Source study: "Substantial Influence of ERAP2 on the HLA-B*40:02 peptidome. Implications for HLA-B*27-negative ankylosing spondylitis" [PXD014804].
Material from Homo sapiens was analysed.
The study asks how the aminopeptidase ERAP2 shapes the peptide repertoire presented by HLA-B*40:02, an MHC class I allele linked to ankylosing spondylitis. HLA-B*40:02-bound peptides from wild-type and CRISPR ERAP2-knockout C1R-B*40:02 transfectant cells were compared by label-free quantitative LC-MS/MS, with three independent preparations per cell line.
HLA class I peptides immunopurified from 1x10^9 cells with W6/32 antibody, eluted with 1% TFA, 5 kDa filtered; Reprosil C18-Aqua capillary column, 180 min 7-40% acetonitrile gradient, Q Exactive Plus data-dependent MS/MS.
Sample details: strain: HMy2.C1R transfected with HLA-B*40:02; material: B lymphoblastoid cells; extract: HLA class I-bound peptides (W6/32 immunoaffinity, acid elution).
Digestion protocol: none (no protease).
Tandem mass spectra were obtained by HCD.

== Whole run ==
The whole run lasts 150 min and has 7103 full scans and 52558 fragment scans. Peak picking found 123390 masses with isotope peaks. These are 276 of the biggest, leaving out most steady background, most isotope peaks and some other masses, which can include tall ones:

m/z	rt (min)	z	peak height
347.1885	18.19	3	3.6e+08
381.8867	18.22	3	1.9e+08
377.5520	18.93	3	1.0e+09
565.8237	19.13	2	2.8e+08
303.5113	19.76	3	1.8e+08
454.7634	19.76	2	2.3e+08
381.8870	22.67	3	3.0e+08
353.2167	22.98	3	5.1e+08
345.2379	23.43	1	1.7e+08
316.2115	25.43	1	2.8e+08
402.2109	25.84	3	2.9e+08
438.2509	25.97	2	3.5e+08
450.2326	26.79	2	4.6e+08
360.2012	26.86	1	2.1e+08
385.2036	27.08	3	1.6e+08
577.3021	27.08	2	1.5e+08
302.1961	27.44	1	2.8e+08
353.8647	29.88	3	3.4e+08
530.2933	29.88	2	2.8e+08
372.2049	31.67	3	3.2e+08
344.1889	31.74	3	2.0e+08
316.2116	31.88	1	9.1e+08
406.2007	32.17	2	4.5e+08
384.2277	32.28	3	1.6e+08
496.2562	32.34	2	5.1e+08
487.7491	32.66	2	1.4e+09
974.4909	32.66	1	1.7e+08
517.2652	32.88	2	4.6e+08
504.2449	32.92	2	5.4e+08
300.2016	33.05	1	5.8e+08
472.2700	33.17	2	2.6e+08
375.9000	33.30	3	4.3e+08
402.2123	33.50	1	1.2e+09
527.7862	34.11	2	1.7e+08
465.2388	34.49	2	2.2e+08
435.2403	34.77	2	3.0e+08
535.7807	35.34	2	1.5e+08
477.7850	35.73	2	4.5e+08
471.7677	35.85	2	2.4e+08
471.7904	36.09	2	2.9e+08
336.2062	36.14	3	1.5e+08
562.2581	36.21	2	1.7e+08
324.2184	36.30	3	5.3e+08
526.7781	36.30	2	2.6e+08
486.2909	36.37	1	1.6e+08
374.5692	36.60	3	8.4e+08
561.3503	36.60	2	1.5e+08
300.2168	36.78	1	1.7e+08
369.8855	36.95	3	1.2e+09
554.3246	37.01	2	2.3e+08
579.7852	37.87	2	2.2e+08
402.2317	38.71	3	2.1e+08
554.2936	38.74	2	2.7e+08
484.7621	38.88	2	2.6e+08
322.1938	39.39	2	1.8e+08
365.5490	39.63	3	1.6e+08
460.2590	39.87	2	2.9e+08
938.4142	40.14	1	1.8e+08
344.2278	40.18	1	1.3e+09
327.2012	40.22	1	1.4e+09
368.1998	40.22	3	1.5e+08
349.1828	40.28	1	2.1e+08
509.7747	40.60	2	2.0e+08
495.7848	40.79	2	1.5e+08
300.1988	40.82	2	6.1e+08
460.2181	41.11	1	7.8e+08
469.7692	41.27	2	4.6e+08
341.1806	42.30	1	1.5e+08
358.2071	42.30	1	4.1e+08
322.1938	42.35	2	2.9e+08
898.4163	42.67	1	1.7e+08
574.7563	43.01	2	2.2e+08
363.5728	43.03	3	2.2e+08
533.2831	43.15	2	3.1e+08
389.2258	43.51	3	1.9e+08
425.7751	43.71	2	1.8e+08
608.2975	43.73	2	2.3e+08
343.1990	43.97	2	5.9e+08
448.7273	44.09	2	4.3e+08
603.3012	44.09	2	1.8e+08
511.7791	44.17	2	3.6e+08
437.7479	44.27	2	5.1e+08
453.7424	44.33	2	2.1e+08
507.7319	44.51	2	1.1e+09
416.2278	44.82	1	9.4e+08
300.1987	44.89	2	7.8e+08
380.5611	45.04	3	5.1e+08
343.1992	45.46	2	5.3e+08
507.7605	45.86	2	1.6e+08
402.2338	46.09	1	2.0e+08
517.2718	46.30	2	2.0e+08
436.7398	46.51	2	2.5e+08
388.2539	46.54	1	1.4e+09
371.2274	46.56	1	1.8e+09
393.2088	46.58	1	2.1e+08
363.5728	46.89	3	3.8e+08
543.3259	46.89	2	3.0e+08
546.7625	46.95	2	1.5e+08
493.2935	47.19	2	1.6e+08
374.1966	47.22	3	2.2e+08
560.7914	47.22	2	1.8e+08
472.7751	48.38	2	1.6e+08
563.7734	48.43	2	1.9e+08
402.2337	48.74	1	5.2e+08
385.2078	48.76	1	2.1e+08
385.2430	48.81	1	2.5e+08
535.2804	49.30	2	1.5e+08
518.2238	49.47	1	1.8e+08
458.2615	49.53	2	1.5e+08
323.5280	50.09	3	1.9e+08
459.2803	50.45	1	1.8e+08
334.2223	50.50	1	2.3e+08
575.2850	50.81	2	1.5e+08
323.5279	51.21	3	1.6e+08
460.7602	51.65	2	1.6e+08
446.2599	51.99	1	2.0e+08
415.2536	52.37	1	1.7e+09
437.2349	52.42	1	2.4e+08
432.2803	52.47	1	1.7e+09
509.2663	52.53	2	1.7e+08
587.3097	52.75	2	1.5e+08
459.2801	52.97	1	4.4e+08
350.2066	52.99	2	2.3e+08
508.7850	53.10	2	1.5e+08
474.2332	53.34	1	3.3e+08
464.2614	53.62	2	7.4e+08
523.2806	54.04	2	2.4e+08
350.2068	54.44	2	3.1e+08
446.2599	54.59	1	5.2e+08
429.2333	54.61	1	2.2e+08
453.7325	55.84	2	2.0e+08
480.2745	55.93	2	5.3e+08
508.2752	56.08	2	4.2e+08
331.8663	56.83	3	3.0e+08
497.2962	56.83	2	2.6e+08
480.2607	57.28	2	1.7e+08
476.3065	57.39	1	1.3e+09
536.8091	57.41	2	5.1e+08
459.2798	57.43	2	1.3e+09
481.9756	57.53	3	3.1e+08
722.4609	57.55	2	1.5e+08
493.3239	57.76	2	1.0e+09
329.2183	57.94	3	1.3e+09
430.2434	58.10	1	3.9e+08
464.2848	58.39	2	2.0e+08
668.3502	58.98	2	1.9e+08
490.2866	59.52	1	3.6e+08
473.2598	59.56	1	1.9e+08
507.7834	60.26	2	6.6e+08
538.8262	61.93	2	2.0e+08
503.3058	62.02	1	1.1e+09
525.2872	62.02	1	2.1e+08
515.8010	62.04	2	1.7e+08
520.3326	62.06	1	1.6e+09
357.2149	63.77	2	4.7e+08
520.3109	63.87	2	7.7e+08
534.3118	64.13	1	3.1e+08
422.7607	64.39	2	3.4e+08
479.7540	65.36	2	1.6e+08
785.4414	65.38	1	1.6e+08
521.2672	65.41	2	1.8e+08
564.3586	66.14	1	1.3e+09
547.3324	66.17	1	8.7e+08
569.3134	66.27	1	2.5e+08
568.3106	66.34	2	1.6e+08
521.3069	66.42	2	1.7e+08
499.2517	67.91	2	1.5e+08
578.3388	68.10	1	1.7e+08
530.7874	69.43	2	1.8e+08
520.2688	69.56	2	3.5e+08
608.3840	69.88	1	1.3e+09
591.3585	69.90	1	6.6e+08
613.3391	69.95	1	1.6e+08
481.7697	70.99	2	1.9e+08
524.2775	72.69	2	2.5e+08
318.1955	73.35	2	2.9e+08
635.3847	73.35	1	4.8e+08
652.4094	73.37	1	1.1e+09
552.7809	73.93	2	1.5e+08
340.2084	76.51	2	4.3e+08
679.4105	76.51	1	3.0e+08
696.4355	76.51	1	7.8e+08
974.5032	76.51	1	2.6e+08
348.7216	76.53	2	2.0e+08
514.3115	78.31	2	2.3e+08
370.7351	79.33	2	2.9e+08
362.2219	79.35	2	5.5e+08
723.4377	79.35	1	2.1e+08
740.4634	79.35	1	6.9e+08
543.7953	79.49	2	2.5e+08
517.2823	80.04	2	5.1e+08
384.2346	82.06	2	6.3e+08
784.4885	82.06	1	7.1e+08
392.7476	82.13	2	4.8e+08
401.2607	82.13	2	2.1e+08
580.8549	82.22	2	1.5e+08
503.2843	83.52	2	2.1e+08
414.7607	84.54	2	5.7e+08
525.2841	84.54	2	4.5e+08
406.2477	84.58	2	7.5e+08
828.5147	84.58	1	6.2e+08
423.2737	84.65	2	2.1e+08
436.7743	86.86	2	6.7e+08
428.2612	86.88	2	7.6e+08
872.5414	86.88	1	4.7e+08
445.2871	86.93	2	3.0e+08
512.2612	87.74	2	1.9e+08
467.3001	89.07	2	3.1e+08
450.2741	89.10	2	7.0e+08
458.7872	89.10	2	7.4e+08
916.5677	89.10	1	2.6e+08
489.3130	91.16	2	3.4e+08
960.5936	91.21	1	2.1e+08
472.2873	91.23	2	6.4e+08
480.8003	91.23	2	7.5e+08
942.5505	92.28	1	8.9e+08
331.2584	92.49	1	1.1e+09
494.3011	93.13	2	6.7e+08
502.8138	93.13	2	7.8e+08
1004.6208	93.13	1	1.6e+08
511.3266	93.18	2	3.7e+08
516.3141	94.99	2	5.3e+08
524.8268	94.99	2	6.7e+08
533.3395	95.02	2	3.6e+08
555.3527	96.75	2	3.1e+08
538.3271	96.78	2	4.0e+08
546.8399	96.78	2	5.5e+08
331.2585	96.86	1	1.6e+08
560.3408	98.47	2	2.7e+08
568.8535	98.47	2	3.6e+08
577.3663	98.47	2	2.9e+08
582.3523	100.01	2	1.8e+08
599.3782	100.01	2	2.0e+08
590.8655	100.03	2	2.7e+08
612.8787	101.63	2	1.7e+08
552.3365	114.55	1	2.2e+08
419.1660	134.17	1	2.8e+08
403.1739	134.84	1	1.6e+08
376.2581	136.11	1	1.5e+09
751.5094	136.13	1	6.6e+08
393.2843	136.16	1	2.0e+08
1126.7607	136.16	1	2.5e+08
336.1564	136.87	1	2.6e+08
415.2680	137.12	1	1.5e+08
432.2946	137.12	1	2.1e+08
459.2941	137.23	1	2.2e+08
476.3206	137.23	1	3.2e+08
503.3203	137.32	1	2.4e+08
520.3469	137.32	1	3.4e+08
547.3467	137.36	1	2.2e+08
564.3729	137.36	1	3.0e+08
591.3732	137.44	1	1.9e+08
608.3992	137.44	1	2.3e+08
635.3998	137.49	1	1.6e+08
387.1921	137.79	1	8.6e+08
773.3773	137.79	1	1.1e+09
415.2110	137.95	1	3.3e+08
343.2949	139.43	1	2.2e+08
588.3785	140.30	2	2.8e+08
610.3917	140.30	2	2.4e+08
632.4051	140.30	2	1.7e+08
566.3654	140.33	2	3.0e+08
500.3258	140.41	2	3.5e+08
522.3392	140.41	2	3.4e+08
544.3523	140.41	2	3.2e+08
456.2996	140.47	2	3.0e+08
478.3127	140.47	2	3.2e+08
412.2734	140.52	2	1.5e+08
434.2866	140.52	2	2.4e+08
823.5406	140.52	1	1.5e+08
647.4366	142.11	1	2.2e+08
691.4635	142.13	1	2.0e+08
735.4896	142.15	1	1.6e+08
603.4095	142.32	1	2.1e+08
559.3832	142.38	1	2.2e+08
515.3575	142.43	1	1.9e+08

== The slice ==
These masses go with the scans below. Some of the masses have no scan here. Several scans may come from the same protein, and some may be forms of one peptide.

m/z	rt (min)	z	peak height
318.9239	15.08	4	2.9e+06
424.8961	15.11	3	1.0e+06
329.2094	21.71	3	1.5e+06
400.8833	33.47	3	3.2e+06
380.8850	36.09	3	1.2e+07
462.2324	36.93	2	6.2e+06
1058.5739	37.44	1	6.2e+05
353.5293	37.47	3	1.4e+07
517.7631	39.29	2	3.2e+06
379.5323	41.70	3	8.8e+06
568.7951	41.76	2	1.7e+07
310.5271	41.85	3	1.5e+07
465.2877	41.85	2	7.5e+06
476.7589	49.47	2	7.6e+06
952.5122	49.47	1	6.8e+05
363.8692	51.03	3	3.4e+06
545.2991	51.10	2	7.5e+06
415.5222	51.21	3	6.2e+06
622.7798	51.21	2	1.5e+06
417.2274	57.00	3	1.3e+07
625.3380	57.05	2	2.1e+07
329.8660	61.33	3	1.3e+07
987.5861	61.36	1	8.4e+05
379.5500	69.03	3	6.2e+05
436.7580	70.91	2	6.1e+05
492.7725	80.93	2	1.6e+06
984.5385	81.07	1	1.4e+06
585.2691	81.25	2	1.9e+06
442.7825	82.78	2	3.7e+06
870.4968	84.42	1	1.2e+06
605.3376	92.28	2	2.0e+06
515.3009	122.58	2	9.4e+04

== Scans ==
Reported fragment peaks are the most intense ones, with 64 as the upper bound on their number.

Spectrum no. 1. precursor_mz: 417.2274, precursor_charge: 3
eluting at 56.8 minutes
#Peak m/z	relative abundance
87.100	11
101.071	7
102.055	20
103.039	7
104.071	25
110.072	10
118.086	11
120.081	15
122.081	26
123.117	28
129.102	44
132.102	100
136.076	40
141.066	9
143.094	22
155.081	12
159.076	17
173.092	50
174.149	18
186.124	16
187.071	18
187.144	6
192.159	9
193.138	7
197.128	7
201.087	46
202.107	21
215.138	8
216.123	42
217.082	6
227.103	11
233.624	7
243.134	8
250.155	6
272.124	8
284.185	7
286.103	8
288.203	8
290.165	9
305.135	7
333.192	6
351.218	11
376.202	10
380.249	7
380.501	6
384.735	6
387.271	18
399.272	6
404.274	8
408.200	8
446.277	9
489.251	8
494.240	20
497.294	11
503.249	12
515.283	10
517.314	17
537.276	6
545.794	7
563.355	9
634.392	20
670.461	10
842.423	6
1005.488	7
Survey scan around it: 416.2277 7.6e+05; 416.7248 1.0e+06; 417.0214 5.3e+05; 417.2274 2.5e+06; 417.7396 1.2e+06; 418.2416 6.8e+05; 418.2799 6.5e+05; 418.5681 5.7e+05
Suggested sequence: KEKEPEYTLL
Confidence in the match: 90%
Source protein: Double-stranded RNA-binding protein Staufen homolog 1 (STAU1, O95793)
Fragment ions:
102.055,E immonium
132.102,y1
136.076,Y immonium
494.240,b8-18^2+
503.249,b8^2+
515.283,b4
1005.488,b8

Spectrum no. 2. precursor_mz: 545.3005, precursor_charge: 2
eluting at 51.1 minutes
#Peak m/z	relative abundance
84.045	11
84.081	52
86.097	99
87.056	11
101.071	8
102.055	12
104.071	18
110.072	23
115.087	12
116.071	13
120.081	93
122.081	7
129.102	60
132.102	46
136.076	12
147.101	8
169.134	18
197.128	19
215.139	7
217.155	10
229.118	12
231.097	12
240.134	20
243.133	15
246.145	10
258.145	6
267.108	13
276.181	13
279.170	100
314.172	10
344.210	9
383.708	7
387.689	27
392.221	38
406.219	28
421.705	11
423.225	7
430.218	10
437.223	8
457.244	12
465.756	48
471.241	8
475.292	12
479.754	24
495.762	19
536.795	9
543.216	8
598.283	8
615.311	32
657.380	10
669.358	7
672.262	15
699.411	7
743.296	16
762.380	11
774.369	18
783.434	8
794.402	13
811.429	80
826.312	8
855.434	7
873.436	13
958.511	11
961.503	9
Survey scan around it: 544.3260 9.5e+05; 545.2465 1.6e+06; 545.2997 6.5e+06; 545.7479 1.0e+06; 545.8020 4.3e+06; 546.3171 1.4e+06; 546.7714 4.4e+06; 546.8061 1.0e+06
Suggested sequence: KEKNDPVFL
Confidence in the match: 99%
Source protein: Fanconi anemia group J protein (BRIP1, Q9BX63)
Fragment ions:
84.045,E-18 immonium
84.081,K-17 immonium
86.097,L/I immonium
87.056,N immonium
102.055,E immonium
120.081,F immonium
132.102,y1
169.134,int PV-28
197.128,int PV
240.134,b2-18
258.145,b2
279.170,y2
406.219,b7^2+
471.241,b8-17^2+
475.292,y4
479.754,b8^2+
598.283,b5-17
615.311,b5
783.434,a7
794.402,b7-17
811.429,b7
961.503,y8

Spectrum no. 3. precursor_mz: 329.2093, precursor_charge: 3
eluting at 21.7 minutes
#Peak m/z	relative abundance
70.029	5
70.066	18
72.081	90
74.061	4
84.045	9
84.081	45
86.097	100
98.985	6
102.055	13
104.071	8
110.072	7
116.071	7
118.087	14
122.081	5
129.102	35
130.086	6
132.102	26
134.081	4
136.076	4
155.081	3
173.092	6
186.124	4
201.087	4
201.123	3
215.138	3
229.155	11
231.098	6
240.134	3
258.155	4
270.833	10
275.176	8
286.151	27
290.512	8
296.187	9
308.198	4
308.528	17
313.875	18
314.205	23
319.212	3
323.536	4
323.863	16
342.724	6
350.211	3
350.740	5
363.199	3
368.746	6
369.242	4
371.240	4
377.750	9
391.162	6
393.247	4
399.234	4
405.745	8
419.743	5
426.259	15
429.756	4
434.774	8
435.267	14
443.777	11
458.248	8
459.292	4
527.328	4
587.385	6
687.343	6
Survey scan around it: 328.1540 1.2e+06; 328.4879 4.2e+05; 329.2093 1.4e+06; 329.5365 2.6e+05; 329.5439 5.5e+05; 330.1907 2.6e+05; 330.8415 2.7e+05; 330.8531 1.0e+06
Suggested sequence: REIKKVNV
Confidence in the match: 99%
Source protein: ZZ-type zinc finger-containing protein 3 (ZZZ3, Q8IYH5)
Fragment ions:
72.081,V immonium
84.045,E-18 immonium
84.081,K-17 immonium
86.097,L/I immonium
102.055,E immonium
118.087,y1
258.155,a2
286.151,b2
319.212,b5-18^2+
323.536,p-17^3+
350.740,y6^2+
368.746,b6-18^2+
369.242,b6-17^2+
371.240,a3
377.750,b6^2+
399.234,b3
426.259,b7-17^2+
434.774,b7^2+
459.292,y4
527.328,b4
587.385,y5

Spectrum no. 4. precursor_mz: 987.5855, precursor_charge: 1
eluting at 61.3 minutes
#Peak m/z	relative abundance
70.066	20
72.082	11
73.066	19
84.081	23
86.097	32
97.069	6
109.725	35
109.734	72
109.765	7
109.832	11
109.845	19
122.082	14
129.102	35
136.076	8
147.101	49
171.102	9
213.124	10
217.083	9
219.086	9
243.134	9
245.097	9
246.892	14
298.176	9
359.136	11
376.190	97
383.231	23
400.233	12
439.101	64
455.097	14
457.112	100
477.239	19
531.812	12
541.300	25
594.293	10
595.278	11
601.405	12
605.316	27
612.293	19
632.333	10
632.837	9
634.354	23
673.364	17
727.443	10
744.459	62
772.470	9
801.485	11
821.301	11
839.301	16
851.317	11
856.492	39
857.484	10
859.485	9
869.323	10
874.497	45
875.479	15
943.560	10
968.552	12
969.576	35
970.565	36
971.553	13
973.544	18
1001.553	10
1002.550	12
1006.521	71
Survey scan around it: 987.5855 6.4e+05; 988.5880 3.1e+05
Suggested sequence: KDRLTIEL
Confidence in the match: 98%
Source protein: Transcription initiation factor TFIID subunit 7 (TAF7, Q15545)
Fragment ions:
84.081,K-17 immonium
86.097,L/I immonium
243.134,y2-18
400.233,b3
727.443,b6
744.459,y6
856.492,b7
859.485,y7
969.576,p-18

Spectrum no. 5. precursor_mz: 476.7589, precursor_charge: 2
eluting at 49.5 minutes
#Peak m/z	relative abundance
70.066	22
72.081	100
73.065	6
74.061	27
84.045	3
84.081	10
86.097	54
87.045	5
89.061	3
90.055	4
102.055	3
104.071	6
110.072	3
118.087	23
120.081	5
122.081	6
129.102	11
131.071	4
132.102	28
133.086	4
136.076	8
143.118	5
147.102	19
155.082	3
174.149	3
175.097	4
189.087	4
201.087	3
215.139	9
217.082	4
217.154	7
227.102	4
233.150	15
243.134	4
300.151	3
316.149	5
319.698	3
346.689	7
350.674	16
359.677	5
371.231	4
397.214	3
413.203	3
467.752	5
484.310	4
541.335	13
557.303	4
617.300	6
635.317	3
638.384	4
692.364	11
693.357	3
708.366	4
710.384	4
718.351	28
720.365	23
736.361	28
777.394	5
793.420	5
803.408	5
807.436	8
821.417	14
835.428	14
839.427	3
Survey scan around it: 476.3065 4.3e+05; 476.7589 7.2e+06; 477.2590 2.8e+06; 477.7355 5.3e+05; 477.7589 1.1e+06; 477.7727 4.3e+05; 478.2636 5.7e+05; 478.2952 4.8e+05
Suggested sequence: LERTGYTL
Confidence in the match: 90%
Competing matches: IERASYTL - 10%
Different peptides fit this precursor.
Source protein: Heterogeneous nuclear ribonucleoprotein Q (SYNCRIP, O60506) (or a close relative)
Fragment ions (first sequence):
74.061,T immonium
84.045,E-18 immonium
86.097,L/I immonium
102.055,E immonium
132.102,y1
136.076,Y immonium
215.139,a2
233.150,y2
243.134,b2
346.689,y6-18^2+
467.752,p-18^2+
557.303,b5
693.357,y6-17
710.384,y6
720.365,b6
793.420,a7
803.408,b7-18
821.417,b7
839.427,y7

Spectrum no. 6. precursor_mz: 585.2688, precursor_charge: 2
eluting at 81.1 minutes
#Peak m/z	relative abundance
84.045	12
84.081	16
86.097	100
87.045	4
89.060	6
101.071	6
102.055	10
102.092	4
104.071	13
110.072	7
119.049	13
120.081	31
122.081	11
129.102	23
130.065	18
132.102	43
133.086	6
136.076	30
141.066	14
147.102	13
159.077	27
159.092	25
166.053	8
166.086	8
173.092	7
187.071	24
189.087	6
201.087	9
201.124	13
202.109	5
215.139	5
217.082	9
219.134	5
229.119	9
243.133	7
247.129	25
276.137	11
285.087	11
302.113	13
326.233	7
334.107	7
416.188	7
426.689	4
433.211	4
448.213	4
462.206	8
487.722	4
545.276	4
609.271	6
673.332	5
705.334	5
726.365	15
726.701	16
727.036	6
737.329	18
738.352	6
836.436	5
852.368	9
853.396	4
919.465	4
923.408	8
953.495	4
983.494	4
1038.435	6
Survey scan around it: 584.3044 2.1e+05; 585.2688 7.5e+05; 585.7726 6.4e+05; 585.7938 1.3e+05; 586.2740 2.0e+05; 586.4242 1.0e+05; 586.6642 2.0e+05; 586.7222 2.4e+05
Suggested sequence: GEM(+15.99)KFQWDL
Confidence in the match: 99%
Source protein: Transcription intermediary factor 1-beta (TRIM28, Q13263)
Fragment ions:
84.045,E-18 immonium
84.081,K-17 immonium
86.097,L/I immonium
101.071,Q immonium
102.055,E immonium
120.081,F immonium
132.102,y1
159.077,a2
159.092,W immonium
187.071,b2
229.119,y2-18
247.129,y2
276.137,int M(+15.99)K
302.113,int WD
334.107,b3
433.211,y3
462.206,b4
545.276,b5-64
609.271,b5
673.332,b6-64
737.329,b6
836.436,y6
919.465,y7-64
923.408,b7
1038.435,b8

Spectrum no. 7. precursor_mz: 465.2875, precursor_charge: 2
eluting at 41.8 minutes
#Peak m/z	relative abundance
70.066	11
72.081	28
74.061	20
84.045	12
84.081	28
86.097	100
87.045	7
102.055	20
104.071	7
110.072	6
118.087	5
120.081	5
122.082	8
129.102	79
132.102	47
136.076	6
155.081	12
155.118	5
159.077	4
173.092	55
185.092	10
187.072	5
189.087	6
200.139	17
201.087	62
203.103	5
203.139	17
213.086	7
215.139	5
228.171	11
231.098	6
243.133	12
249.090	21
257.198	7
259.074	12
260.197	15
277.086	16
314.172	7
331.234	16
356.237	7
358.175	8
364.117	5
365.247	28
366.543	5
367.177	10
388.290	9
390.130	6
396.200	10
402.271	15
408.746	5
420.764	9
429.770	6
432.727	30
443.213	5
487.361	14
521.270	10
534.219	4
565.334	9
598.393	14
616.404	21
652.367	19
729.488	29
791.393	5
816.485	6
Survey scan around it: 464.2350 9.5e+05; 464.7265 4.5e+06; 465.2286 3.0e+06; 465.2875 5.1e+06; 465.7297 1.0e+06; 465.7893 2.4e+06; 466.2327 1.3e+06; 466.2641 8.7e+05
Suggested sequence: AELEVKKL
Confidence in the match: 99%
Source protein: SLAIN motif-containing protein 1 (SLAIN1, Q8ND83)
Fragment ions:
72.081,V immonium
84.045,E-18 immonium
84.081,K-17 immonium
86.097,L/I immonium
102.055,E immonium
132.102,y1
173.092,a2
201.087,b2
215.139,int EL-28
228.171,int VK
243.133,int EL
257.198,int KK
260.197,y2
314.172,b3
365.247,y6^2+
388.290,y3
420.764,y7-18^2+
429.770,y7^2+
443.213,b4
487.361,y4
598.393,y5-18
616.404,y5
652.367,b6-18
729.488,y6
Further peaks fit a co-eluting peptide: M(+15.99)ESYAKAL/2 at m/z 464.73, with y2 203.139, b2 277.086, y3 331.234, b3 364.117, y4 402.271, y5 565.334

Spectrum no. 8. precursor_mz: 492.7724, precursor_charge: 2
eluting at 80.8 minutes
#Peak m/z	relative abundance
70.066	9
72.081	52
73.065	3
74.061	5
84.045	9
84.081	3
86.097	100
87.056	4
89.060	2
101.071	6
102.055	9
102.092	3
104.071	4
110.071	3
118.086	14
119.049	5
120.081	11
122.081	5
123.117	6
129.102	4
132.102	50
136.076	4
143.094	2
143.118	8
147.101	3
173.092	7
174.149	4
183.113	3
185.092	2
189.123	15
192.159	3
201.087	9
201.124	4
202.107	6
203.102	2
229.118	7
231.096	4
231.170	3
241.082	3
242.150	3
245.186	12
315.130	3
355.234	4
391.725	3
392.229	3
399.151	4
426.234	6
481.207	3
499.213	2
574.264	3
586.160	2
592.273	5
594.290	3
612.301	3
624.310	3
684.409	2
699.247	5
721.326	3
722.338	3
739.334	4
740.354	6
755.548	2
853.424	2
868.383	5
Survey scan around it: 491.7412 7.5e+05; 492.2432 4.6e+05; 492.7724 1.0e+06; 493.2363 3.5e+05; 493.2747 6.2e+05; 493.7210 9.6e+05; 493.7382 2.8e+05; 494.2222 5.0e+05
Suggested sequence: AENPSIQLL
Confidence in the match: 99%
Source protein: Mitochondrial antiviral-signaling protein (MAVS, Q7Z434)
Fragment ions:
70.066,P immonium
84.045,E-18 immonium
86.097,L/I immonium
87.056,N immonium
101.071,Q immonium
102.055,E immonium
132.102,y1
173.092,a2
183.113,int SI-18
185.092,int PS
201.087,b2
201.124,int SI
242.150,int IQ
245.186,y2
315.130,b3
355.234,y3-18
426.234,int PSIQ
481.207,b5-18
499.213,b5
594.290,b6-18
612.301,b6
740.354,b7

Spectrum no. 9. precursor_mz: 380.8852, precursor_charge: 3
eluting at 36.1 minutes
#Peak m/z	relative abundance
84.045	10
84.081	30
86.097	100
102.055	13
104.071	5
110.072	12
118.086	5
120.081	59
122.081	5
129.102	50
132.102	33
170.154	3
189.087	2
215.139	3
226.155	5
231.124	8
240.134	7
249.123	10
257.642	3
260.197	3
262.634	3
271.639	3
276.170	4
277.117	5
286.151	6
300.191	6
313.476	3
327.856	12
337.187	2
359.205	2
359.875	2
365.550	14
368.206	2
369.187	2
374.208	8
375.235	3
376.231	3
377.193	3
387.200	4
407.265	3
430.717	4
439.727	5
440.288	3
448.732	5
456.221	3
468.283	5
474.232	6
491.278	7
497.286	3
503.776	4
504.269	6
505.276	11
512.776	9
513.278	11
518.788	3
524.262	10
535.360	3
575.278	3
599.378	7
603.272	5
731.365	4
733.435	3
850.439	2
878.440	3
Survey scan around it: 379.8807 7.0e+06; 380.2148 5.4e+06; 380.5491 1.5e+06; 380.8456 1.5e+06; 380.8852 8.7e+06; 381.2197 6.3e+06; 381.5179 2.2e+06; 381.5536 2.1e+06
Suggested sequence: FEKHPKELI
Confidence in the match: 99%
Source protein: Large ribosomal subunit protein mL51 (MRPL51, Q4U2R6)
Fragment ions:
84.045,E-18 immonium
84.081,K-17 immonium
86.097,L/I immonium
102.055,E immonium
110.072,H immonium
120.081,F immonium
132.102,y1
226.155,int PK
249.123,a2
262.634,b4-18^2+
271.639,b4^2+
277.117,b2
300.191,y5^2+
387.200,b3-18
439.727,b7-18^2+
448.732,b7^2+
468.283,int PKEL
497.286,y8^2+
505.276,b8^2+
524.262,b4-18
599.378,y5
878.440,b7-18
Further peaks fit a co-eluting peptide: RETSEKFKL/3 at m/z 379.88, with y2 260.197, b2 286.151, y3 407.265, b4 474.232, y4 535.360, b5 603.272, b6 731.365

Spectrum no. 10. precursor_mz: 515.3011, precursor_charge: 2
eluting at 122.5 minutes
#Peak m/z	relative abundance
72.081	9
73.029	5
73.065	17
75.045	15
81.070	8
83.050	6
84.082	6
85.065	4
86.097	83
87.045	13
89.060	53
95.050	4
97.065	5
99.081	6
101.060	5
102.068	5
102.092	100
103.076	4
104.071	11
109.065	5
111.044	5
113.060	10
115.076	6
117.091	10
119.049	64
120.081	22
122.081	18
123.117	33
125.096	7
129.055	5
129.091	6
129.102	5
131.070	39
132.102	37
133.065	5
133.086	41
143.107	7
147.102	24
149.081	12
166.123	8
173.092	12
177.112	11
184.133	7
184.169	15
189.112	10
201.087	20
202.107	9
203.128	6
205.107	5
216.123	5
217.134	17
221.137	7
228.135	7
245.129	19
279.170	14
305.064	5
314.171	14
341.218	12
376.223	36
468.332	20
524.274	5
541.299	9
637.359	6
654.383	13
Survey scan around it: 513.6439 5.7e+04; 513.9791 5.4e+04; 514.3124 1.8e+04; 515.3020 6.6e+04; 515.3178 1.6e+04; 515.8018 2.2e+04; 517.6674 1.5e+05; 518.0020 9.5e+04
Suggested sequence: AELLNIPFL
Confidence in the match: 99%
Source protein: UDP-glucuronosyltransferase 2B17 (UGT2B17, O75795)
Fragment ions:
86.097,L/I immonium
120.081,F immonium
132.102,y1
173.092,a2
201.087,b2
279.170,y2
314.171,b3
341.218,int LLN
376.223,y3
524.274,b5-17
541.299,b5
637.359,b6-17
654.383,b6

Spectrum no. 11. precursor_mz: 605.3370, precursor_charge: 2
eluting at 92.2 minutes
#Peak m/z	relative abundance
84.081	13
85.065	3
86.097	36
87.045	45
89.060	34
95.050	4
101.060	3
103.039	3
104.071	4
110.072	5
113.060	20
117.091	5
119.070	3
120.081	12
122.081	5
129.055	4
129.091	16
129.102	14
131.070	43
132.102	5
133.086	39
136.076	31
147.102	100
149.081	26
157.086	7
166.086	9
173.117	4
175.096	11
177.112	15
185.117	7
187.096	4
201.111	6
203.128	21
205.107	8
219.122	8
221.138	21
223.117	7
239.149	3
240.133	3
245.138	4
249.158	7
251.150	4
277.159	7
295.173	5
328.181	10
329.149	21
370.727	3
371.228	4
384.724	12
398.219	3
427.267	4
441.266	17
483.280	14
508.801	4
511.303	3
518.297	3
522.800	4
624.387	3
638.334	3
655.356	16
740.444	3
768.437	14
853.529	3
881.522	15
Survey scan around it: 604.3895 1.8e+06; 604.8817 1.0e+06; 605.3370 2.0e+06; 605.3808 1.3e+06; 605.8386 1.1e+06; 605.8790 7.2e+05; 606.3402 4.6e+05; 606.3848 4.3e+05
Suggested sequence: KEFIHILYF
Confidence in the match: 99%
Source protein: Actin-related protein 10 (ACTR10, Q9NZ32)
Fragment ions:
84.081,K-17 immonium
86.097,L/I immonium
110.072,H immonium
120.081,F immonium
136.076,Y immonium
166.086,y1
240.133,b2-18
328.181,b5^2+
329.149,y2
384.724,b6^2+
398.219,int FIH
441.266,b7^2+
511.303,int FIHI
518.297,b4
522.800,b8^2+
638.334,b5-17
655.356,b5
740.444,a6
768.437,b6
853.529,a7
881.522,b7

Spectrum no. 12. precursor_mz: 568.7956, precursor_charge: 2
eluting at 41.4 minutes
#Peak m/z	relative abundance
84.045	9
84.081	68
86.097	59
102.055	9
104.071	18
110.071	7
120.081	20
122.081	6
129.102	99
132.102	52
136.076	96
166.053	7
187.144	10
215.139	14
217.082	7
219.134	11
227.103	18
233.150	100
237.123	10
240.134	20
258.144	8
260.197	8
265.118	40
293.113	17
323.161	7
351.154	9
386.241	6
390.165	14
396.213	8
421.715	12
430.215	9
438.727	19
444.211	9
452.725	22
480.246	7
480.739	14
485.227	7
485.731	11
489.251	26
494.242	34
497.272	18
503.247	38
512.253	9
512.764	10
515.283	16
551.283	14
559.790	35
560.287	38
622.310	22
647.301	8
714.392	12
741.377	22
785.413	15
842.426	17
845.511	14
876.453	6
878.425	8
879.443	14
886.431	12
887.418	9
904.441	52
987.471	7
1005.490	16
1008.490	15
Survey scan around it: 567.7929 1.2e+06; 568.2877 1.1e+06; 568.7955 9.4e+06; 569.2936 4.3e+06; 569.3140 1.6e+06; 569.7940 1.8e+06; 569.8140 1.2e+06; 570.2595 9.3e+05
Relative to scan 1, the neutral mass is about 113.08 Da lighter. Shared peaks include that scan's b4, b8, b8^2+ and y1.
Suggested sequence: KEKEPEYTL
Confidence in the match: 99%
Source protein: Double-stranded RNA-binding protein Staufen homolog 1 (STAU1, O95793)
Fragment ions:
84.045,E-18 immonium
84.081,K-17 immonium
86.097,L/I immonium
102.055,E immonium
132.102,y1
136.076,Y immonium
215.139,y2-18
227.103,int EP
233.150,y2
237.123,int YT-28
240.134,b2-18
258.144,b2
265.118,int YT
293.113,int EY
386.241,b3
390.165,int PEY
396.213,y3
444.211,b7-17^2+
452.725,b7^2+
494.242,b8-18^2+
497.272,b4-18
503.247,b8^2+
515.283,b4
559.790,p-18^2+
560.287,p-17^2+
622.310,y5
741.377,b6
879.443,y7
886.431,b7-18
887.418,b7-17
904.441,b7
987.471,b8-18
1005.490,b8
1008.490,y8

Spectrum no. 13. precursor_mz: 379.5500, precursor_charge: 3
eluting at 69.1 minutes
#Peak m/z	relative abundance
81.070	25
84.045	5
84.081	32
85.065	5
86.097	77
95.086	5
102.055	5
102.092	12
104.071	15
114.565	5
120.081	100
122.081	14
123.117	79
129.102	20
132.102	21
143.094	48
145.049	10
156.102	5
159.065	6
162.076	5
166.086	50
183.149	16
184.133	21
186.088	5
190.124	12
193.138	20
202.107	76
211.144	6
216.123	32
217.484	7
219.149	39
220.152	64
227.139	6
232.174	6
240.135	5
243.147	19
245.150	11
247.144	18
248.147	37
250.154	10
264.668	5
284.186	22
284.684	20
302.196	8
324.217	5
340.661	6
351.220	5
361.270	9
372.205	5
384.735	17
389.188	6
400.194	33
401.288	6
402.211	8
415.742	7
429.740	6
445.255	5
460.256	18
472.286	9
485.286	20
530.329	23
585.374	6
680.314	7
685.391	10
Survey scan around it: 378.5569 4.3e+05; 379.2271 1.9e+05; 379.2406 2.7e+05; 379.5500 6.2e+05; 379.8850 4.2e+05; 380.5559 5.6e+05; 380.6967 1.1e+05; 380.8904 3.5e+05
Suggested sequence: KEFEKVPLF
Confidence in the match: 90%
Source protein: Tetratricopeptide repeat protein 4 (TTC4, O95801)
Fragment ions:
84.045,E-18 immonium
84.081,K-17 immonium
86.097,L/I immonium
102.055,E immonium
120.081,F immonium
166.086,y1
240.135,b2-18
302.196,y5^2+
372.205,b6-18^2+
429.740,b7^2+

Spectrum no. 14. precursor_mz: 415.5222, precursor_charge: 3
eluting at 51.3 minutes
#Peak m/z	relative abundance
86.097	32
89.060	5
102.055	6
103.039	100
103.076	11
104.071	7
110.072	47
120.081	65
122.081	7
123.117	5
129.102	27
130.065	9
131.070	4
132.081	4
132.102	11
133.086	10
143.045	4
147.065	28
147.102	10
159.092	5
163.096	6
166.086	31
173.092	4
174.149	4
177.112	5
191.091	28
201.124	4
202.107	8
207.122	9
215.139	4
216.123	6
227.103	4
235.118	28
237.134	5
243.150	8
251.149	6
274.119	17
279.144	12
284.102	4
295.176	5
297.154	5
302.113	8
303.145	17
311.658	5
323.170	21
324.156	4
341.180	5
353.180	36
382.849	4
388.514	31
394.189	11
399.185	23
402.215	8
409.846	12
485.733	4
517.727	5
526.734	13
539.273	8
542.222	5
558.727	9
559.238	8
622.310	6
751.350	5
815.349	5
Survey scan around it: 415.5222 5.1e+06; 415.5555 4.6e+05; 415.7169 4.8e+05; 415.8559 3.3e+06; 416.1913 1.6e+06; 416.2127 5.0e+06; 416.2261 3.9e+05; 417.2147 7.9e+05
Suggested sequence: KDWEM(+15.99)HVHF
Confidence in the match: 99%
Source protein: Vesicular integral-membrane protein VIP36 (LMAN2, Q12907)
Fragment ions:
102.055,E immonium
110.072,H immonium
120.081,F immonium
159.092,W immonium
166.086,y1
227.103,b2-17
303.145,y2
394.189,p-64^3+
402.215,y3
409.846,p-17^3+
526.734,y8-64^2+
539.273,y4
542.222,b4-17
558.727,y8^2+
622.310,y5-64
751.350,y6-64
815.349,y6

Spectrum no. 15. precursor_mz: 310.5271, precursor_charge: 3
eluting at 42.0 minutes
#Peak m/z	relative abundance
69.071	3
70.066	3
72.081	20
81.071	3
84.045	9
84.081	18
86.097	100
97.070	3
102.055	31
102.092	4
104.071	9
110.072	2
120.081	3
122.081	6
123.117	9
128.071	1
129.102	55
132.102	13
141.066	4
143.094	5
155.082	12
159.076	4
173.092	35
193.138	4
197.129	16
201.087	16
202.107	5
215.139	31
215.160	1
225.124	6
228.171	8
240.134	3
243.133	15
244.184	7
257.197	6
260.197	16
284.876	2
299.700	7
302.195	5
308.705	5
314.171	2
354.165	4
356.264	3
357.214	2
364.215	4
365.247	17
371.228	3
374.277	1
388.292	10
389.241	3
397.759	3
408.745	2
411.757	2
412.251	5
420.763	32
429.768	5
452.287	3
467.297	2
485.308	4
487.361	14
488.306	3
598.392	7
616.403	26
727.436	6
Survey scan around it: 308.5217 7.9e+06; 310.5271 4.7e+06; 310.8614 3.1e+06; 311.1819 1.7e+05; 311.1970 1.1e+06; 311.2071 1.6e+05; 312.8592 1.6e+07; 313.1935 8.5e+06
The same neutral mass as scan 7, at another charge and at about the same time. Recurring here: scan 7's b3, y1, y2, y3, y4, y5, y6^2+ and y7^2+.
Suggested sequence: AELEVKKL
Confidence in the match: 95%
Competing matches: AEIKVKEL - 5%
Different peptides fit this precursor.
Source protein: SLAIN motif-containing protein 1 (SLAIN1, Q8ND83)
Fragment ions (first sequence):
72.081,V immonium
84.045,E-18 immonium
84.081,K-17 immonium
86.097,L/I immonium
102.055,E immonium
132.102,y1
173.092,a2
201.087,b2
215.139,int EL-28
225.124,int EL-18
228.171,int VK
243.133,int EL
244.184,y4^2+
257.197,int KK
260.197,y2
299.700,y5-18^2+
308.705,y5^2+
314.171,b3
356.264,int VKK
357.214,int EVK
365.247,y6^2+
388.292,y3
420.763,y7-18^2+
429.768,y7^2+
485.308,int EVKK
487.361,y4
598.392,y5-18
616.403,y5

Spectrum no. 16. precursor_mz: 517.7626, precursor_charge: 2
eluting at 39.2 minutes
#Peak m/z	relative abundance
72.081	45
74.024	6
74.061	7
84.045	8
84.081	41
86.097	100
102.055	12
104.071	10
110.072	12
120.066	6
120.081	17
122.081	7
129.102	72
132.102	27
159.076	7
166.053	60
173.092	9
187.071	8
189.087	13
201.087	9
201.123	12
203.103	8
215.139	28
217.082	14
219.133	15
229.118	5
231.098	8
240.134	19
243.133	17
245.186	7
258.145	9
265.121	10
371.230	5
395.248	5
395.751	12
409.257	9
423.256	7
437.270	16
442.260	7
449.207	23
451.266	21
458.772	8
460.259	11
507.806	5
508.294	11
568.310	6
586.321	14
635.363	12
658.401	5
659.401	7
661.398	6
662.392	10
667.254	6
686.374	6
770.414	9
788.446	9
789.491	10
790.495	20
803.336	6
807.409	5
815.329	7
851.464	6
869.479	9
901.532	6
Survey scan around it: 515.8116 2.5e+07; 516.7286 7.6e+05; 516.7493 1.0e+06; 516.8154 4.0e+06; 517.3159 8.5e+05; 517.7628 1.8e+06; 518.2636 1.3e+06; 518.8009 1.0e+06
Suggested sequence: KEQSLPSVM(+15.99)
Confidence in the match: 99%
Source protein: Actin-related protein 10 (ACTR10, Q9NZ32)
Fragment ions:
72.081,V immonium
84.045,E-18 immonium
84.081,K-17 immonium
86.097,L/I immonium
102.055,E immonium
166.053,y1
201.123,y2-64
240.134,b2-18
258.145,b2
265.121,y2
449.207,y4
568.310,b5-18
586.321,b5
851.464,b8-18
869.479,b8

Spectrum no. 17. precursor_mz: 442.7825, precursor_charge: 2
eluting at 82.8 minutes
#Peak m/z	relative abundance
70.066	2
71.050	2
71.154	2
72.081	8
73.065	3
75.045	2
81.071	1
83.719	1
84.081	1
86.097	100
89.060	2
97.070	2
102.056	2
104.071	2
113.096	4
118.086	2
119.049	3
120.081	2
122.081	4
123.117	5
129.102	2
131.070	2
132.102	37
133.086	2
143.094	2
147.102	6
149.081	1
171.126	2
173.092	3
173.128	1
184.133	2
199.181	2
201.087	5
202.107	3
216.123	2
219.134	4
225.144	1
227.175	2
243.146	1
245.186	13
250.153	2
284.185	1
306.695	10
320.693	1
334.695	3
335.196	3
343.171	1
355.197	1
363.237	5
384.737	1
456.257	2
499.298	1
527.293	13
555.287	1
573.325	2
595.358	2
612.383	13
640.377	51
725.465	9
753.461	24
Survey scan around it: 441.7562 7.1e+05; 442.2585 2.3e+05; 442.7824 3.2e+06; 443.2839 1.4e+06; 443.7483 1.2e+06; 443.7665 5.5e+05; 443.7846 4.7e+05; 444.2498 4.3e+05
Suggested sequence: GERLAILL
Confidence in the match: 98%
Source protein: AFG2-interacting ribosome maturation factor (AIRIM, Q9NX04)
Fragment ions:
86.097,L/I immonium
102.056,E immonium
132.102,y1
227.175,y2-18
245.186,y2
320.693,b6^2+
343.171,b3
456.257,b4
499.298,a5
527.293,b5
612.383,a6
640.377,b6
725.465,a7
753.461,b7

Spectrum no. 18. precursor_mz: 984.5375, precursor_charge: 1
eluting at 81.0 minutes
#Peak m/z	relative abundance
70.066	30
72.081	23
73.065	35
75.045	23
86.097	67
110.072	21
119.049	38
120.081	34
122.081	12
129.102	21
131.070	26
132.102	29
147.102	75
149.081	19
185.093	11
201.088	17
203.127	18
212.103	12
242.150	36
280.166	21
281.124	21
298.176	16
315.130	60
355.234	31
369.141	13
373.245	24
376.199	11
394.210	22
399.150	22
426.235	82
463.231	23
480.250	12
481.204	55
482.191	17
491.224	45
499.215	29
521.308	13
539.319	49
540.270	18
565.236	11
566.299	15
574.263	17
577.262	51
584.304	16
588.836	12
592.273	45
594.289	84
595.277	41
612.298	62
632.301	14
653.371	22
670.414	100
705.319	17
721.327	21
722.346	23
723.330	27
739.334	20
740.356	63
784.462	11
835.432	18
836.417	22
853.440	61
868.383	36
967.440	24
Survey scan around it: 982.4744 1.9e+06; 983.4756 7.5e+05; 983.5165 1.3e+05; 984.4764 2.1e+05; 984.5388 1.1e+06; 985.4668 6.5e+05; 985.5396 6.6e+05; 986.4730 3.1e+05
Same neutral mass as scan 8, in a different charge state and at about the same time. The peaks in common include scan 8's b2, b3, b5, b6, b7 and y1.
Suggested sequence: AENPSIQLL
Confidence in the match: 99%
Source protein: Mitochondrial antiviral-signaling protein (MAVS, Q7Z434)
Fragment ions:
70.066,P immonium
86.097,L/I immonium
132.102,y1
185.093,int PS
201.088,b2
212.103,int NP
242.150,int IQ
280.166,int PSI-18
298.176,int PSI
315.130,b3
355.234,y3-18
373.245,y3
426.235,int PSIQ
481.204,b5-18
482.191,b5-17
499.215,b5
539.319,int PSIQL
584.304,a6
594.289,b6-18
595.277,b6-17
612.298,b6
670.414,y6
722.346,b7-18
723.330,b7-17
740.356,b7
784.462,y7
835.432,b8-18
836.417,b8-17
853.440,b8

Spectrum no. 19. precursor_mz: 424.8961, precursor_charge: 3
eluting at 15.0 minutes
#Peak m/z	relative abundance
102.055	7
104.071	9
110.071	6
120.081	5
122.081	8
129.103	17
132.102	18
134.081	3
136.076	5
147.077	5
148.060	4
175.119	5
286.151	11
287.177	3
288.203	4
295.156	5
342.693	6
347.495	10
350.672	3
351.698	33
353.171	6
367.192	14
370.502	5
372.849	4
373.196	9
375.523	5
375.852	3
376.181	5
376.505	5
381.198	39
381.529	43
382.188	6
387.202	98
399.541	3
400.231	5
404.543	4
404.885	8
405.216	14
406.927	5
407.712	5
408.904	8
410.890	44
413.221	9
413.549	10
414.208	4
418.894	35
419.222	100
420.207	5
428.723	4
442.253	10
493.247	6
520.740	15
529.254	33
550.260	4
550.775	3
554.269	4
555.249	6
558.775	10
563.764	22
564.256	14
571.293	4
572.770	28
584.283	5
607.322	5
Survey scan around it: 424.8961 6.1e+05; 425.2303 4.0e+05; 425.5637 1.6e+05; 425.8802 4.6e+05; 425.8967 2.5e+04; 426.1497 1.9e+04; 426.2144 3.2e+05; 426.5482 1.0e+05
Suggested sequence: REREERERL
Confidence in the match: 90%
Competing matches: RREEEERLR - 10%
Different peptides fit this precursor.
Source protein: SAFB-like transcription modulator (SLTM, Q9NWH9) (or a close relative)
Fragment ions (first sequence):
102.055,E immonium
132.102,y1
286.151,b2
287.177,y4^2+
288.203,y2
342.693,y5-18^2+
350.672,b5^2+
351.698,y5^2+
418.894,p-18^3+
419.222,p-17^3+
420.207,b6-17^2+
428.723,b6^2+
442.253,b3
493.247,b7^2+
554.269,b4-17
571.293,b4

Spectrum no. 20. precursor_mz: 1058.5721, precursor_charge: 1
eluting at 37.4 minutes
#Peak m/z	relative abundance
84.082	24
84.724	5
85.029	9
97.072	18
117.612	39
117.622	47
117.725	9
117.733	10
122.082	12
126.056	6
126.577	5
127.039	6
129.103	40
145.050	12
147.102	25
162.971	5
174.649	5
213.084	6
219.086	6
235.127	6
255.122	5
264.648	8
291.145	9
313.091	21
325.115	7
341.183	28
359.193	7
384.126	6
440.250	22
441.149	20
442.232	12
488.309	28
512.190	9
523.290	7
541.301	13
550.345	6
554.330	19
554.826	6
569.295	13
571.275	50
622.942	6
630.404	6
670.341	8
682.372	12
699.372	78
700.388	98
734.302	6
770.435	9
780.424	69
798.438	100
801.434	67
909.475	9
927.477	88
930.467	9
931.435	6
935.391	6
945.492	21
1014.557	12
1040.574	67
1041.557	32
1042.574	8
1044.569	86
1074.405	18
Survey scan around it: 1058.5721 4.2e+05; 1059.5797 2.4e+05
Suggested sequence: KETPDKVEL
Confidence in the match: 99%
Source protein: Periodic tryptophan protein 1 homolog (PWP1, Q13610)
Fragment ions:
84.082,K-17 immonium
341.183,int PDK
359.193,b3
440.250,int PDKV
442.232,int TPDK
488.309,y4
569.295,int PDKVE
571.275,b5
682.372,y6-18
699.372,b6
700.388,y6
780.424,b7-18
798.438,b7
801.434,y7
909.475,b8-18
927.477,b8
930.467,y8
1040.574,p-18
1041.557,p-17

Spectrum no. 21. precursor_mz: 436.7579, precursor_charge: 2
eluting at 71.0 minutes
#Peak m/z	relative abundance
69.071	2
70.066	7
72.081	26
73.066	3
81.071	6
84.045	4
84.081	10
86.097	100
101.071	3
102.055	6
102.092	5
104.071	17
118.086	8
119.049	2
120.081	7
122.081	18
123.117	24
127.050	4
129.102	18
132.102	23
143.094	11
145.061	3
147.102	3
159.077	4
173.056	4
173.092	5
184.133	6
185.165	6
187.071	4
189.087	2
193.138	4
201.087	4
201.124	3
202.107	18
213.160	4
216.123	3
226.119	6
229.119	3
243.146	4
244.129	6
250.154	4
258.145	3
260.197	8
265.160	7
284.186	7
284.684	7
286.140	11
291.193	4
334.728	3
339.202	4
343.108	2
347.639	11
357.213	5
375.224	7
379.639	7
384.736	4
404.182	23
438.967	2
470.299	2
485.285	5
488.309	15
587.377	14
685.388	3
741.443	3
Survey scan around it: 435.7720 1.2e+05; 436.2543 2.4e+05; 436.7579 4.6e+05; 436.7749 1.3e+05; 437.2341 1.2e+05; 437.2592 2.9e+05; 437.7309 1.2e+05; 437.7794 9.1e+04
Suggested sequence: GDIVLDKL
Confidence in the match: 95%
Source protein: AFG2-interacting ribosome maturation factor (AIRIM, Q9NX04)
Fragment ions:
72.081,V immonium
84.081,K-17 immonium
86.097,L/I immonium
132.102,y1
145.061,a2
173.056,b2
258.145,a3
260.197,y2
286.140,b3
357.213,y3-18
375.224,y3
470.299,y4-18
488.309,y4
587.377,y5

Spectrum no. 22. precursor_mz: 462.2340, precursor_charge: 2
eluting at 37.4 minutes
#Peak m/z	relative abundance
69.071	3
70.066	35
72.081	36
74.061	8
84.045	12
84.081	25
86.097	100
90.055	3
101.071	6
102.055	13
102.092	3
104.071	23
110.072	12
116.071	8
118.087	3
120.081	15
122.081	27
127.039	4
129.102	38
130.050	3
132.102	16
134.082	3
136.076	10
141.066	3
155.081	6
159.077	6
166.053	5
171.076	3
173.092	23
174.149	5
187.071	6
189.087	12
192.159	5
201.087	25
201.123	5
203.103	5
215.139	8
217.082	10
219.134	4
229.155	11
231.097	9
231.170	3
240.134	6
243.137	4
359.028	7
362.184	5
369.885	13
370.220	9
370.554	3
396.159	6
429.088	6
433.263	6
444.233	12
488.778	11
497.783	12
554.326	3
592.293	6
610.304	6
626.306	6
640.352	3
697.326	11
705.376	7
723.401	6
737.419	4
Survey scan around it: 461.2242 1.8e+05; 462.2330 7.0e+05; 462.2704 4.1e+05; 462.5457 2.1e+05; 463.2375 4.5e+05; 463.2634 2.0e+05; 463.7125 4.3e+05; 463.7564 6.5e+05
Suggested sequence: unknown

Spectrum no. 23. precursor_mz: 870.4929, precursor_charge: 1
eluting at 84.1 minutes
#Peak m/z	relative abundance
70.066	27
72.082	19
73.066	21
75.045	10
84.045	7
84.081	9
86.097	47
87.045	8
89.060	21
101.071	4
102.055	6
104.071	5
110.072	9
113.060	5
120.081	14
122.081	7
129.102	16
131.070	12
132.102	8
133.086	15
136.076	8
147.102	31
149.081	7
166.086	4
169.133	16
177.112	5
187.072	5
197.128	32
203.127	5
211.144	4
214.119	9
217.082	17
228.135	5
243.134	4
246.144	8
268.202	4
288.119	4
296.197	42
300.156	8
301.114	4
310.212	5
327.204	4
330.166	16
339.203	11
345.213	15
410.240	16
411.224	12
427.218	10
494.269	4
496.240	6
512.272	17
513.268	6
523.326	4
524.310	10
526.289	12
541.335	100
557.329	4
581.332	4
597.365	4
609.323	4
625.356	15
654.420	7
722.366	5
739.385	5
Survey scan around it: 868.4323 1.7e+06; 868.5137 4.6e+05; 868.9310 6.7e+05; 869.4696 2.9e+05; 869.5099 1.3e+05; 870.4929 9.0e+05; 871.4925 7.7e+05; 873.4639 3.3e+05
Suggested sequence: SEIPVVNL
Confidence in the match: 90%
Fragment ions:
70.066,P immonium
72.082,V immonium
84.045,E-18 immonium
86.097,L/I immonium
102.055,E immonium
132.102,y1
169.133,int PV-28
197.128,int PV
211.144,int IP
214.119,int VN
217.082,b2
228.135,y2-18
243.134,int EI
246.144,y2
296.197,int PVV
310.212,int IPV
327.204,y3-18
330.166,b3
345.213,y3
410.240,int PVVN
427.218,b4
524.310,y5-17
526.289,b5
541.335,y5
597.365,a6
625.356,b6
654.420,y6
722.366,b7-17

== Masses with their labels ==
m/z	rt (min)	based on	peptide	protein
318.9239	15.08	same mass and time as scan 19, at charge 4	REREERERL	SLTM (or a close relative)
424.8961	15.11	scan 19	REREERERL	SLTM (or a close relative)
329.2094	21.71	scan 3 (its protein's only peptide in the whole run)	REIKKVNV	ZZZ3 (rests on one peptide)
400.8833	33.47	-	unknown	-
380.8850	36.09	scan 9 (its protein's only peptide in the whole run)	FEKHPKELI	MRPL51 (rests on one peptide)
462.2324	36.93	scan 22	unknown	-
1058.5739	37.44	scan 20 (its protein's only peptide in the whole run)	KETPDKVEL	PWP1 (rests on one peptide)
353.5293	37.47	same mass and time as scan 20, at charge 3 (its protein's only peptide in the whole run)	KETPDKVEL	PWP1 (rests on one peptide)
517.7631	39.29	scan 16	KEQSLPSVM(+15.99)	ACTR10
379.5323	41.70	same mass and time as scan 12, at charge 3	KEKEPEYTL	STAU1
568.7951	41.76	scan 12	KEKEPEYTL	STAU1
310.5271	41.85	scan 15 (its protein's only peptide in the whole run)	AELEVKKL	SLAIN1 (rests on one peptide)
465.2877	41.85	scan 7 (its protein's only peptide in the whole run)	AELEVKKL	SLAIN1 (rests on one peptide)
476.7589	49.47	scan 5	LERTGYTL	SYNCRIP (or a close relative)
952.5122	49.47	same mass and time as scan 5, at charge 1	LERTGYTL	SYNCRIP (or a close relative)
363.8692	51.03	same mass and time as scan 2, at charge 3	KEKNDPVFL	BRIP1
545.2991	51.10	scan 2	KEKNDPVFL	BRIP1
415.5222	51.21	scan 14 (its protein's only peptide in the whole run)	KDWEM(+15.99)HVHF	LMAN2 (rests on one peptide)
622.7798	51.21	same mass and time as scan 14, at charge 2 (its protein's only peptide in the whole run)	KDWEM(+15.99)HVHF	LMAN2 (rests on one peptide)
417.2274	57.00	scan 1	KEKEPEYTLL	STAU1
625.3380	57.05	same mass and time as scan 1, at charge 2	KEKEPEYTLL	STAU1
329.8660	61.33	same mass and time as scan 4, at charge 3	KDRLTIEL	TAF7
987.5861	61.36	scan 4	KDRLTIEL	TAF7
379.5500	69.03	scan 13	KEFEKVPLF	TTC4
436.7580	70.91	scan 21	GDIVLDKL	AIRIM
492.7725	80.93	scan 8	AENPSIQLL	MAVS
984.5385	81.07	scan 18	AENPSIQLL	MAVS
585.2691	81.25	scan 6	GEM(+15.99)KFQWDL	TRIM28
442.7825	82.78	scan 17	GERLAILL	AIRIM
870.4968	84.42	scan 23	SEIPVVNL	-
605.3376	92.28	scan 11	KEFIHILYF	ACTR10
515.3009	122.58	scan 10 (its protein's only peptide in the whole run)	AELLNIPFL	UGT2B17 (rests on one peptide)

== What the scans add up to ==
- Scans 1 and 12: 2 peptides of Double-stranded RNA-binding protein Staufen homolog 1 (STAU1, O95793). These scans cover residues 299-308 of its 577 residues.
- Scans 11 and 16: 2 peptides of Actin-related protein 10 (ACTR10, Q9NZ32). These scans cover residues 69-77 and 191-199 of its 417 residues.
- Scans 17 and 21: 2 peptides of AFG2-interacting ribosome maturation factor (AIRIM, Q9NX04). These scans cover residues 81-96 of its 203 residues.